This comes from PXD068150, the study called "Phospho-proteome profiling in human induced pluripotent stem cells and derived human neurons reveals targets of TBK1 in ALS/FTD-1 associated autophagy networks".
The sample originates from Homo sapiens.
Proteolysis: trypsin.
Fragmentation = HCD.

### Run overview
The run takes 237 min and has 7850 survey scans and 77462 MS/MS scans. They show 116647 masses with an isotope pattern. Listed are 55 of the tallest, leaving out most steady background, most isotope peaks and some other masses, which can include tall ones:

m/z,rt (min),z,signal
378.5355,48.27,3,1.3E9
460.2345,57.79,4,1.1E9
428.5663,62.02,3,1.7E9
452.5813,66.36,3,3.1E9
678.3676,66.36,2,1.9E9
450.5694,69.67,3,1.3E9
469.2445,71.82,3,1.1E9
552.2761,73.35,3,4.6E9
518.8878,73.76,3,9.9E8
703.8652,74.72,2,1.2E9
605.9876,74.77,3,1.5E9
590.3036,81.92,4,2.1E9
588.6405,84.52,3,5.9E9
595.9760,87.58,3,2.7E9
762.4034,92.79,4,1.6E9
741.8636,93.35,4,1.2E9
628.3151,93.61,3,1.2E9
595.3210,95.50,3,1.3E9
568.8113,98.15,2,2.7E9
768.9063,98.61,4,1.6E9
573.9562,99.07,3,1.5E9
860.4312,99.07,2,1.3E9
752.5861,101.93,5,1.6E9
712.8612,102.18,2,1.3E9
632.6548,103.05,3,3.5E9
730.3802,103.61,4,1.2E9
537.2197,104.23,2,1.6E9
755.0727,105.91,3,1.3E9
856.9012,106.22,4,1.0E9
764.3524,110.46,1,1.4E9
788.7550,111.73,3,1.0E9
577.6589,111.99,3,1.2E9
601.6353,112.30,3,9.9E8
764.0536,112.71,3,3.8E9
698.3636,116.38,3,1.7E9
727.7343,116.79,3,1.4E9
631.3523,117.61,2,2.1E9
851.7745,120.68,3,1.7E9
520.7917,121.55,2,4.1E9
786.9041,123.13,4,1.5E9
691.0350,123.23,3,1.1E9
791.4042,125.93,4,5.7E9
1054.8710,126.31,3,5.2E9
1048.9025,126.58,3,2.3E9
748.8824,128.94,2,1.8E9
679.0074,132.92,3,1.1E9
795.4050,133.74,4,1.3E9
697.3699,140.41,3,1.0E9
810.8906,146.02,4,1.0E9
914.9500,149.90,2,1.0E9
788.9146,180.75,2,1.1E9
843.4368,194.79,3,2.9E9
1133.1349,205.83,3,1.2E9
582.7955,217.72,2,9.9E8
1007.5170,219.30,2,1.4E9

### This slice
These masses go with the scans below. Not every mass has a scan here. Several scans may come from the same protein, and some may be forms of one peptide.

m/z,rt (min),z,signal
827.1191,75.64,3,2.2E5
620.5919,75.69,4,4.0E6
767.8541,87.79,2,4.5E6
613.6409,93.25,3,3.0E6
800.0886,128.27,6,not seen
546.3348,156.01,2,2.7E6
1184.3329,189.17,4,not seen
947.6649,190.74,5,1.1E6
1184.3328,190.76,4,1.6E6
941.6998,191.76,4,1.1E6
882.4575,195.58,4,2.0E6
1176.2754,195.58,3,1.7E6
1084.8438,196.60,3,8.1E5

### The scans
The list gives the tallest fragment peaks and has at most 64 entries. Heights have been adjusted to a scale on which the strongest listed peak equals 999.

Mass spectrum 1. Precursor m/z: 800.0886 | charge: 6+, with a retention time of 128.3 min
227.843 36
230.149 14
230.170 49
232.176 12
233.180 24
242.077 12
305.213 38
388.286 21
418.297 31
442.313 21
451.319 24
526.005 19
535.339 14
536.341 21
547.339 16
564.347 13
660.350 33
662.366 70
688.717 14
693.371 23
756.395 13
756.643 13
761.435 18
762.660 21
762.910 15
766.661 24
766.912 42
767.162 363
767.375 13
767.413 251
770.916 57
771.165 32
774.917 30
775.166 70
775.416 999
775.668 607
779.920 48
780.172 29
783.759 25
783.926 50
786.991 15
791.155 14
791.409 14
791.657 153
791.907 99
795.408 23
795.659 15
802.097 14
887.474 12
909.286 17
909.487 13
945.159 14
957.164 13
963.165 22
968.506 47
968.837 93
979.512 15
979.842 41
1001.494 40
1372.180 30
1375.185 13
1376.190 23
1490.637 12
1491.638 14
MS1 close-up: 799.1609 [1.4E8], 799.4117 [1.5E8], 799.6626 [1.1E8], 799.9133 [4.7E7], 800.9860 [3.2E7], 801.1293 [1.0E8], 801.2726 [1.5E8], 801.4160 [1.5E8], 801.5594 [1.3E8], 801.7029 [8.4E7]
Peak assignments: no assignments
Interpretation: unknown

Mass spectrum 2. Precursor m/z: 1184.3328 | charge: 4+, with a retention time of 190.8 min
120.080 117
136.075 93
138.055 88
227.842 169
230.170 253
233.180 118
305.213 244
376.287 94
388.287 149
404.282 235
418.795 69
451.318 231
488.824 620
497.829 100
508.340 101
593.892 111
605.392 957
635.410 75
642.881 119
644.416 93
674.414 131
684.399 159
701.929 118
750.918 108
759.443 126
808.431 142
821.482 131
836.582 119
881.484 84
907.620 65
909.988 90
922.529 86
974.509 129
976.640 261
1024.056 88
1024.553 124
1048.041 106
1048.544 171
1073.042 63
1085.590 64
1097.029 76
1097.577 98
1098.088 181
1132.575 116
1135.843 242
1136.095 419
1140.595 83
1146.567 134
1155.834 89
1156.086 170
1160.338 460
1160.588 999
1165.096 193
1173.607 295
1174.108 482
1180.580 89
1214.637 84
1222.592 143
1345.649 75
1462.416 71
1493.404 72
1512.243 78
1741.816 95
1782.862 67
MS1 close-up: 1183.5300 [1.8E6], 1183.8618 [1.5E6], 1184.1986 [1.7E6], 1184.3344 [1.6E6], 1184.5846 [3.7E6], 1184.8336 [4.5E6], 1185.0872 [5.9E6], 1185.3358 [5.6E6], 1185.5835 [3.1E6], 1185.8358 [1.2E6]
Peak assignments: 451.318 y1 | 508.340 y2 | 605.392 y3 | 1073.042 y13(2+) | 1222.592 y16(2+) | 404.282 b1 | 836.582 b2 | 418.795 b2(2+) | 907.620 b3 | 642.881 b6(2+) | 674.414 y4-H3PO4 | 821.482 y5-H3PO4 | 922.529 y6-H3PO4 | 1085.590 y7-H3PO4 | 1214.637 y8-H3PO4 | 881.484 y10-H3PO4(2+) | 1024.056 y13-H3PO4(2+) | 1173.607 y16-H3PO4(2+) | 976.640 b4-H3PO4 | 488.824 b4-H3PO4(2+) | 593.892 b6-H3PO4(2+) | 644.416 b7-H3PO4(2+) | 684.399 b7-H2O(2+) | 376.287 a1 | 120.080 immonium F | 136.075 immonium Y | 305.213 intact tag | 1024.553 y13-H3PO4(2+) iso1 | 1174.108 y16-H3PO4(2+) iso1
Interpretation: [TMTpro]-VK[TMTpro]AS[Phospho]PITNDGEDEFVPSDGLDK[TMTpro]DEYTFS[Phospho]PGK[TMTpro]
Confidence in the match: 0.98
Also possible: none found
Protein: DNA topoisomerase 2-beta (TOP2B, Q02880)

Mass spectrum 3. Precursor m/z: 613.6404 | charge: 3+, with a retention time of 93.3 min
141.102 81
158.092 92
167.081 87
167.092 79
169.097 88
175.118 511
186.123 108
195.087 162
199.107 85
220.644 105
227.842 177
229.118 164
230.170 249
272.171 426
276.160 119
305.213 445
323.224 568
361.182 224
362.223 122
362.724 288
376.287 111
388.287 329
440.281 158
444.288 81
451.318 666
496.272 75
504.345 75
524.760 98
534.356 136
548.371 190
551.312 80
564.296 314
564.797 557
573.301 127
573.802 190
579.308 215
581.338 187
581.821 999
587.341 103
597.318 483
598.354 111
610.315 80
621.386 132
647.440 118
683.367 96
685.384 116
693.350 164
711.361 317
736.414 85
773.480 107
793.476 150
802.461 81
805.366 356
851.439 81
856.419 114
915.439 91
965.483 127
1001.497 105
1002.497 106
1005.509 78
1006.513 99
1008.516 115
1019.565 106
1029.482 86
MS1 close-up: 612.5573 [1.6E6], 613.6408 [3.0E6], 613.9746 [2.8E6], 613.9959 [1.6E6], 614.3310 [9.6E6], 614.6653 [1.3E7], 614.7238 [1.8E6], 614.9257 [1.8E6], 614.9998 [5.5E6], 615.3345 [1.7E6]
Peak assignments: 451.318 y1 | 598.354 y2 | 685.384 y3 | 915.439 y5 | 1029.482 y6 | 597.318 b2 | 711.361 b3 | 534.356 y2-CH4SO | 621.386 y3-CH4SO | 736.414 y4-CH4SO | 851.439 y5-CH4SO | 965.483 y6-CH4SO | 579.308 b2-H2O | 693.350 b3-H2O | 683.367 a3 | 305.213 intact tag
Interpretation: [TMTpro]-EYNVNDDSM[Oxidation]K[TMTpro]
Confidence in the match: 0.99
Also possible: none found
Protein: Helicase-like transcription factor (HLTF, Q14527)

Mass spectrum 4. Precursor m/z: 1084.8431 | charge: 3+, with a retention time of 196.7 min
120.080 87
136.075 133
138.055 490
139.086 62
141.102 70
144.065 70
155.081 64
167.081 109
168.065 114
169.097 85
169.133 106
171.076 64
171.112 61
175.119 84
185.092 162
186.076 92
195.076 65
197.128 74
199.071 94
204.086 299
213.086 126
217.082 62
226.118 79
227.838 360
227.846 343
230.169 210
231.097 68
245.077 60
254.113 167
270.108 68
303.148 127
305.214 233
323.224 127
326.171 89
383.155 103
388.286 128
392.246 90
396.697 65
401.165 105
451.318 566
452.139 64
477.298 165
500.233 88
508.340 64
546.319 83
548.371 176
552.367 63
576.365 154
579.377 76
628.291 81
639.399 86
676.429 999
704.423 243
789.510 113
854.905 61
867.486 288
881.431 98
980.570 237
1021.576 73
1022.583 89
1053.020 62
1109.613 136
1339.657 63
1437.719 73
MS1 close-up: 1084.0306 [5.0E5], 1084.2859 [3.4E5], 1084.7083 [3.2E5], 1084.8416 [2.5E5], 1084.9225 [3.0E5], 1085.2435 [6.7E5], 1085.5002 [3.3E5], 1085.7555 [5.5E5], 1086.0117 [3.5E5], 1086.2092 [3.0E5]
Peak assignments: 451.318 y1 | 579.377 y2 | 676.429 y3 | 789.510 y4 | 477.298 b2 | 576.365 b3 | 704.423 b4 | 867.486 b5 | 980.570 b6 | 1109.613 b7 | 548.371 a3 | 136.075 immonium Y | 305.214 intact tag
Interpretation: [TMTpro]-TAVQYIESSDSEEIET[Phospho]S[Phospho]ELPQK[TMTpro] selected as M+1
Confidence in the match: 0.15
Also possible: [TMTpro]-TAVQYIES[Phospho]S[Phospho]DSEEIETSELPQK[TMTpro] selected as M+1 (0.15); [TMTpro]-TAVQYIES[Phospho]SDS[Phospho]EEIETSELPQK[TMTpro] selected as M+1 (0.10); [TMTpro]-TAVQYIESS[Phospho]DS[Phospho]EEIETSELPQK[TMTpro] selected as M+1 (0.10)
The fragments leave the site open.
Protein: Helicase-like transcription factor (HLTF, Q14527), if the peptide is right

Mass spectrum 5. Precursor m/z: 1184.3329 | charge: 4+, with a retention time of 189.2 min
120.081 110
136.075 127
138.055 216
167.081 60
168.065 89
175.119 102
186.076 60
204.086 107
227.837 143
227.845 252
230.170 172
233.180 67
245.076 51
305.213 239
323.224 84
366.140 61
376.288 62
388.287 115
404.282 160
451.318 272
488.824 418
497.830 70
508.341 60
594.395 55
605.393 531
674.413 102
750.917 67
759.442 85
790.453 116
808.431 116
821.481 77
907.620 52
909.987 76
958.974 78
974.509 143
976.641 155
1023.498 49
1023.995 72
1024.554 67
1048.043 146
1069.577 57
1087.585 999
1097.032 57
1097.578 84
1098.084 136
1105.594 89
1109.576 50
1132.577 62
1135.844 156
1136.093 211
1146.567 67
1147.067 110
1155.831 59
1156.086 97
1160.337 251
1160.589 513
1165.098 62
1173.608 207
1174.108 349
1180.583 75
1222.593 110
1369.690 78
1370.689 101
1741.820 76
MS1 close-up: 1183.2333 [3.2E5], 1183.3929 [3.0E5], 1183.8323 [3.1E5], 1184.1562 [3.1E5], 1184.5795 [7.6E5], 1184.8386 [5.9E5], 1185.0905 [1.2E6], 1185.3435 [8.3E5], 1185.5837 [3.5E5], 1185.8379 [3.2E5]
The same precursor as scan 2, but 2 min earlier. Shared peaks include scan 2's b1, b3, y1, y2, y3 and y16(2+).
Peak assignments: 451.318 y1 | 508.341 y2 | 605.393 y3 | 1222.593 y16(2+) | 404.282 b1 | 907.620 b3 | 674.413 y4-H3PO4 | 821.481 y5-H3PO4 | 1173.608 y16-H3PO4(2+) | 976.641 b4-H3PO4 | 488.824 b4-H3PO4(2+) | 376.288 a1 | 120.081 immonium F | 136.075 immonium Y | 305.213 intact tag | 1174.108 y16-H3PO4(2+) iso1
Interpretation: [TMTpro]-VK[TMTpro]AS[Phospho]PITNDGEDEFVPSDGLDK[TMTpro]DEYTFS[Phospho]PGK[TMTpro]
Confidence in the match: 0.85
Also possible: none found
Protein: DNA topoisomerase 2-beta (TOP2B, Q02880)

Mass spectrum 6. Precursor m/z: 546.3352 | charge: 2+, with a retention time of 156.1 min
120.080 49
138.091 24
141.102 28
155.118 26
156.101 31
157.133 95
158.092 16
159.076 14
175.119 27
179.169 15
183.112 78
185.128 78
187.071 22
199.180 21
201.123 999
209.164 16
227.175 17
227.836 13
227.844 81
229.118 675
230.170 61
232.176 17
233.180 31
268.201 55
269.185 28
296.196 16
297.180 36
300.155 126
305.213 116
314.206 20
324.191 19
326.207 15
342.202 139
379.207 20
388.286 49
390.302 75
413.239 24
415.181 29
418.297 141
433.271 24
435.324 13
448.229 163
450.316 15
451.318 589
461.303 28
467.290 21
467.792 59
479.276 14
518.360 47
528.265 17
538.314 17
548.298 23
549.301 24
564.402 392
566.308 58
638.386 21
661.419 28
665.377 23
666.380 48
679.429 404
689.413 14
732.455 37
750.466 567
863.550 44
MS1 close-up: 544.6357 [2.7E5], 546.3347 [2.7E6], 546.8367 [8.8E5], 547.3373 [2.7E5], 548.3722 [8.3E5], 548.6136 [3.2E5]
Peak assignments: 451.318 y1 | 564.402 y2 | 679.429 y3 | 750.466 y4 | 863.550 y5 | 229.118 b2 | 342.202 b3 | 413.239 b4 | 528.265 b5 | 661.419 y3-H2O | 732.455 y4-H2O | 324.191 b3-H2O | 201.123 a2 | 314.206 a3 | 157.133 int(IA-CO) | 159.076 int(AD-CO) | 185.128 int(IA) | 187.071 int(AD) | 199.180 int(LI-CO) | 227.175 int(LI) | 300.155 int(IAD) | 305.213 intact tag
Interpretation: DLIADLK[TMTpro]
Confidence in the match: 0.95
Also possible: none found
Protein: Annexin A6 (ANXA6, P08133)

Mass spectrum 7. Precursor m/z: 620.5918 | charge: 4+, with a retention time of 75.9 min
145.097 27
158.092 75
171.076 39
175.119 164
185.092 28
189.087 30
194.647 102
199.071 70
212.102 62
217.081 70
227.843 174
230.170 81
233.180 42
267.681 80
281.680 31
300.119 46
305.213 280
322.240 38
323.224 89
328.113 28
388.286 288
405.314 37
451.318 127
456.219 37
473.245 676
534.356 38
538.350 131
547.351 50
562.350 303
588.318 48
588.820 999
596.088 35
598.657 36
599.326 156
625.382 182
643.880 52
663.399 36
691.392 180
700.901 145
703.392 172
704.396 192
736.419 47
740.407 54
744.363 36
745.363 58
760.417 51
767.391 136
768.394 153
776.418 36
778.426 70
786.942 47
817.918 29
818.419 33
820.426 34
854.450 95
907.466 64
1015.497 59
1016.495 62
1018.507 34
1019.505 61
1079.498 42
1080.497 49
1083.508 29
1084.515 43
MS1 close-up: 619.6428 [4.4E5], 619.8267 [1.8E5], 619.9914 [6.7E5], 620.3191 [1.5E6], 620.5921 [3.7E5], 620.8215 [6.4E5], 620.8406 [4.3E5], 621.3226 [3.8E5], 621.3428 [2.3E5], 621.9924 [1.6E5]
Peak assignments: 451.318 y1 | 538.350 y2 | 625.382 y3 | 740.407 y4 | 854.450 y5 | 643.880 y6(2+) | 700.901 y7(2+) | 736.419 y8(2+) | 786.942 y9(2+) | 562.350 b2 | 281.680 b2(2+) | 691.392 b3 | 778.426 b4 | 907.466 b5 | 760.417 b4-H2O | 405.314 a1 | 534.356 a2 | 663.399 a3 | 776.418 int(NK[TMTpro]ND) | 305.213 intact tag
Interpretation: K[TMTpro]EESETANK[TMTpro]NDSSK[TMTpro]
Confidence in the match: 0.99
Also possible: none found
Protein: DNA topoisomerase 2-beta (TOP2B, Q02880)

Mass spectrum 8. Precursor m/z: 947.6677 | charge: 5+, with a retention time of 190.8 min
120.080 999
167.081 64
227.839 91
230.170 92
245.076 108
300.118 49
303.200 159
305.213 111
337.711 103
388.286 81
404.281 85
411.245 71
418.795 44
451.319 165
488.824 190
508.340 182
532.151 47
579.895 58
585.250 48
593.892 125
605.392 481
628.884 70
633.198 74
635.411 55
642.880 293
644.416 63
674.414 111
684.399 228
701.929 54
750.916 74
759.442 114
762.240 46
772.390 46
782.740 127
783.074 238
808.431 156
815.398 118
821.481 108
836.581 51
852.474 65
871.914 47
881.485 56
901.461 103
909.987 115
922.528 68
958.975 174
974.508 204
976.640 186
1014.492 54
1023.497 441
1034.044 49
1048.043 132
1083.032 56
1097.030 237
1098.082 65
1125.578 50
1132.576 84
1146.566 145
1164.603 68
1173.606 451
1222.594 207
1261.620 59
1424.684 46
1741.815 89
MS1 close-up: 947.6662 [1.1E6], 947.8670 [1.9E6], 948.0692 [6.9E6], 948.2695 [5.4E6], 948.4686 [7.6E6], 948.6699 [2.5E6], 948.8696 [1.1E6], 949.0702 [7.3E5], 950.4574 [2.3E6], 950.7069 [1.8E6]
Same neutral mass as scan 2, in a different charge state and at about the same time. Recurring here: that scan's b1, b2, b2(2+), b6(2+), y1, y2, y3 and y16(2+).
Peak assignments: 451.319 y1 | 508.340 y2 | 605.392 y3 | 303.200 y3(2+) | 772.390 y4 | 1222.594 y16(2+) | 815.398 y16(3+) | 404.281 b1 | 836.581 b2 | 418.795 b2(2+) | 642.880 b6(2+) | 674.414 y4-H3PO4 | 337.711 y4-H3PO4(2+) | 821.481 y5-H3PO4 | 411.245 y5-H3PO4(2+) | 922.528 y6-H3PO4 | 881.485 y10-H3PO4(2+) | 1173.606 y16-H3PO4(2+) | 976.640 b4-H3PO4 | 488.824 b4-H3PO4(2+) | 593.892 b6-H3PO4(2+) | 644.416 b7-H3PO4(2+) | 684.399 b7-H2O(2+) | 1014.492 b13-NH3(2+) | 245.076 int(ED) | 300.118 int(PSD) | 585.250 int(PSDGLD) | 120.080 immonium F | 305.213 intact tag
Interpretation: [TMTpro]-VK[TMTpro]AS[Phospho]PITNDGEDEFVPSDGLDK[TMTpro]DEYTFS[Phospho]PGK[TMTpro]
Confidence in the match: 0.90
Also possible: none found
Protein: DNA topoisomerase 2-beta (TOP2B, Q02880)

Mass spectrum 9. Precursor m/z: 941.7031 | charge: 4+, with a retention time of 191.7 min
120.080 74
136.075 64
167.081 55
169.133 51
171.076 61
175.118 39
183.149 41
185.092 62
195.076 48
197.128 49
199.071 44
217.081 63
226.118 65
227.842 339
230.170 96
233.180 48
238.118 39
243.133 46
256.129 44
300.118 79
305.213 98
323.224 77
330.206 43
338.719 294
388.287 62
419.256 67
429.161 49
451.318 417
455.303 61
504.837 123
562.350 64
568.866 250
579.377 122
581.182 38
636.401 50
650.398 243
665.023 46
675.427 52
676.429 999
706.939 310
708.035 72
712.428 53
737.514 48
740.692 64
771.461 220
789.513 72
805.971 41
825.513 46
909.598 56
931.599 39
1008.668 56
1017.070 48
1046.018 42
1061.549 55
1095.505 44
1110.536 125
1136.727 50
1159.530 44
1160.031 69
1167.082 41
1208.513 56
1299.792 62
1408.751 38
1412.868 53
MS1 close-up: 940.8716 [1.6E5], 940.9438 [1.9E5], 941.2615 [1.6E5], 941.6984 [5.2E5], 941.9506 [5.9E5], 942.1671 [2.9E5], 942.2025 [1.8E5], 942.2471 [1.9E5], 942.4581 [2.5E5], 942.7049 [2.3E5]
Peak assignments: 451.318 y1 | 579.377 y2 | 676.429 y3 | 338.719 y3(2+) | 789.513 y4 | 737.514 b1 | 909.598 b3 | 455.303 b3(2+) | 1008.668 b4 | 504.837 b4(2+) | 1136.727 b5 | 568.866 b5(2+) | 1299.792 b6 | 650.398 b6(2+) | 1412.868 b7 | 706.939 b7(2+) | 771.461 b8(2+) | 1208.513 b14(2+) | 562.350 y2-NH3 | 330.206 y3-NH3(2+) | 805.971 b9-H3PO4(2+) | 1159.530 b14-H3PO4(2+) | 199.071 int(SE-H2O) | 217.081 int(SE) | 226.118 int(PQ) | 243.133 int(IE) | 136.075 immonium Y | 305.213 intact tag | 1160.031 b14-H3PO4(2+) iso1
Interpretation: [TMTpro]-K[TMTpro]TAVQYIES[Phospho]S[Phospho]DS[Phospho]EEIETSELPQK[TMTpro]
Confidence in the match: 0.70
Also possible: [TMTpro]-K[TMTpro]TAVQYIES[Phospho]SDS[Phospho]EEIETS[Phospho]ELPQK[TMTpro] (0.05); [TMTpro]-K[TMTpro]TAVQYIES[Phospho]SDSEEIET[Phospho]S[Phospho]ELPQK[TMTpro] (0.05)
The fragments leave the site open.
Protein: Helicase-like transcription factor (HLTF, Q14527)

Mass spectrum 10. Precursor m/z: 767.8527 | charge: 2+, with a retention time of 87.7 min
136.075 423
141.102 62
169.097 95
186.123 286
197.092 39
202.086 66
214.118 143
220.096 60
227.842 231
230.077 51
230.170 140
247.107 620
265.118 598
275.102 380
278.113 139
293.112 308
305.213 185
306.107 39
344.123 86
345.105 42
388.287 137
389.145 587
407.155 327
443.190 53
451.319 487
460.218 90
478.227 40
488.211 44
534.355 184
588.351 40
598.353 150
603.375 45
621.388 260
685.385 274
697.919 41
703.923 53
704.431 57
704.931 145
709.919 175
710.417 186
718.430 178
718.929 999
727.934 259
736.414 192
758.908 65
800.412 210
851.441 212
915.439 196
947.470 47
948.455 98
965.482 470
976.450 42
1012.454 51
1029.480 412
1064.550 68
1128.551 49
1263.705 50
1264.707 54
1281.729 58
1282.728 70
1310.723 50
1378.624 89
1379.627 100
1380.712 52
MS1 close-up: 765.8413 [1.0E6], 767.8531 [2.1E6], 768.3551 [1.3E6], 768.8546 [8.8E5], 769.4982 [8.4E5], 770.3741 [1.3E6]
Relative to scan 3, the neutral mass is about 304.21 Da lighter. Shared peaks include scan 3's y1, y2, y3, y5 and y6. Moved by the same mass: that scan's b2 to 293.112, b3 to 407.155.
Peak assignments: 451.319 y1 | 598.353 y2 | 685.385 y3 | 800.412 y4 | 915.439 y5 | 1029.480 y6 | 1128.551 y7 | 293.112 b2 | 407.155 b3 | 534.355 y2-CH4SO | 621.388 y3-CH4SO | 736.414 y4-CH4SO | 851.441 y5-CH4SO | 965.482 y6-CH4SO | 1012.454 y6-NH3 | 1064.550 y7-CH4SO | 275.102 b2-H2O | 389.145 b3-H2O | 488.211 b4-H2O | 265.118 a2 | 345.105 int(NDD) | 443.190 int(NVND) | 136.075 immonium Y | 305.213 intact tag
Interpretation: EYNVNDDSM[Oxidation]K[TMTpro]
Confidence in the match: 0.99
Also possible: none found
Protein: Helicase-like transcription factor (HLTF, Q14527)

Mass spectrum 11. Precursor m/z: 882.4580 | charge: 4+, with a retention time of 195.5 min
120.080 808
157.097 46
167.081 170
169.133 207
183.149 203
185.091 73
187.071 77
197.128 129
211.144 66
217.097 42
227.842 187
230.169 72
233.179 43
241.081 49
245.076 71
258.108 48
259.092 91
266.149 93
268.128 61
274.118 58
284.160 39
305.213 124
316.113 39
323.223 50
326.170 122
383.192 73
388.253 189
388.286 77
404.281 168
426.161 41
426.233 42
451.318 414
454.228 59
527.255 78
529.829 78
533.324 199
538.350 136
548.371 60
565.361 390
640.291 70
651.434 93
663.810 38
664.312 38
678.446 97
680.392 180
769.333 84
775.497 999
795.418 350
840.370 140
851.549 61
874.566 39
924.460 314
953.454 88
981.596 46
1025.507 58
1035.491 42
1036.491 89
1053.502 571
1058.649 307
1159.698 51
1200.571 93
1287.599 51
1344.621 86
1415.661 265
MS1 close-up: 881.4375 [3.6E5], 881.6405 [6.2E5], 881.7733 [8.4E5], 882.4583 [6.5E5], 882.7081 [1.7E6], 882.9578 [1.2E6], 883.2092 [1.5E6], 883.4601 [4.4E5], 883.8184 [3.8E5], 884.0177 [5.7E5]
Peak assignments: 451.318 y1 | 565.361 y2 | 678.446 y3 | 775.497 y4 | 388.253 y4(2+) | 874.566 y5 | 1058.649 y7 | 529.829 y7(2+) | 1159.698 y8 | 404.281 b1 | 533.324 b2 | 680.392 b3 | 795.418 b4 | 924.460 b5 | 1053.502 b6 | 1200.571 b7 | 1287.599 b8 | 1344.621 b9 | 1415.661 b10 | 1035.491 b6-H2O | 1025.507 a6 | 157.097 int(PS-CO) | 167.081 int(PS-H2O) | 169.133 int(PV-CO) | 183.149 int(PI-CO) | 185.091 int(PS) | 187.071 int(EG) | 197.128 int(PV) | 211.144 int(PI) | 241.081 int(EE-H2O) | 245.076 int(DE) | 258.108 int(EGA) | 259.092 int(EE) | 266.149 int(PSV-H2O) | 284.160 int(PSV) | 316.113 int(GEE) | 326.170 int(PVE) | 383.192 int(PVEG) | 454.228 int(PVEGA) | 120.080 immonium F | 305.213 intact tag
Interpretation: [TMTpro]-VEFDEEFSGAPVEGAGEEALTPSVPINK[TMTpro]
Confidence in the match: 0.99
Also possible: none found
Protein: DNA topoisomerase 2-beta (TOP2B, Q02880)

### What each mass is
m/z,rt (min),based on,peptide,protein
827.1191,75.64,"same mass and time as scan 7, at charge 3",K[TMTpro]EESETANK[TMTpro]NDSSK[TMTpro],TOP2B
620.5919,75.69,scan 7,K[TMTpro]EESETANK[TMTpro]NDSSK[TMTpro],TOP2B
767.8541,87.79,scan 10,EYNVNDDSM[Oxidation]K[TMTpro],HLTF
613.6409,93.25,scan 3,[TMTpro]-EYNVNDDSM[Oxidation]K[TMTpro],HLTF
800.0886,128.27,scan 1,unknown,-
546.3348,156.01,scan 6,DLIADLK[TMTpro],ANXA6
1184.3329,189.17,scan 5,[TMTpro]-VK[TMTpro]AS[Phospho]PITNDGEDEFVPSDGLDK[TMTpro]DEYTFS[Phospho]PGK[TMTpro],TOP2B
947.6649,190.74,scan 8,[TMTpro]-VK[TMTpro]AS[Phospho]PITNDGEDEFVPSDGLDK[TMTpro]DEYTFS[Phospho]PGK[TMTpro],TOP2B
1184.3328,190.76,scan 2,[TMTpro]-VK[TMTpro]AS[Phospho]PITNDGEDEFVPSDGLDK[TMTpro]DEYTFS[Phospho]PGK[TMTpro],TOP2B
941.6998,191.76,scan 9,[TMTpro]-K[TMTpro]TAVQYIES[Phospho]S[Phospho]DS[Phospho]EEIETSELPQK[TMTpro] (site uncertain),HLTF
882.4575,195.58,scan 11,[TMTpro]-VEFDEEFSGAPVEGAGEEALTPSVPINK[TMTpro],TOP2B
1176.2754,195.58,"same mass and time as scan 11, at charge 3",[TMTpro]-VEFDEEFSGAPVEGAGEEALTPSVPINK[TMTpro],TOP2B
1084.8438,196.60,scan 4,[TMTpro]-TAVQYIESSDSEEIET[Phospho]S[Phospho]ELPQK[TMTpro] selected as M+1 (only a guess),"HLTF, if the peptide is right"

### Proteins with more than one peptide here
- Scans 2, 5, 7, 8 and 11: 3 peptides of DNA topoisomerase 2-beta (TOP2B, Q02880). These scans cover residues 34-47, 1272-1299 and 1397-1427 of its 1626 residues.
- Scans 3, 9 and 10: 2 peptides of Helicase-like transcription factor (HLTF, Q14527). These scans cover residues 331-340 and 389-411 of its 1009 residues. Scan 4 may belong here too.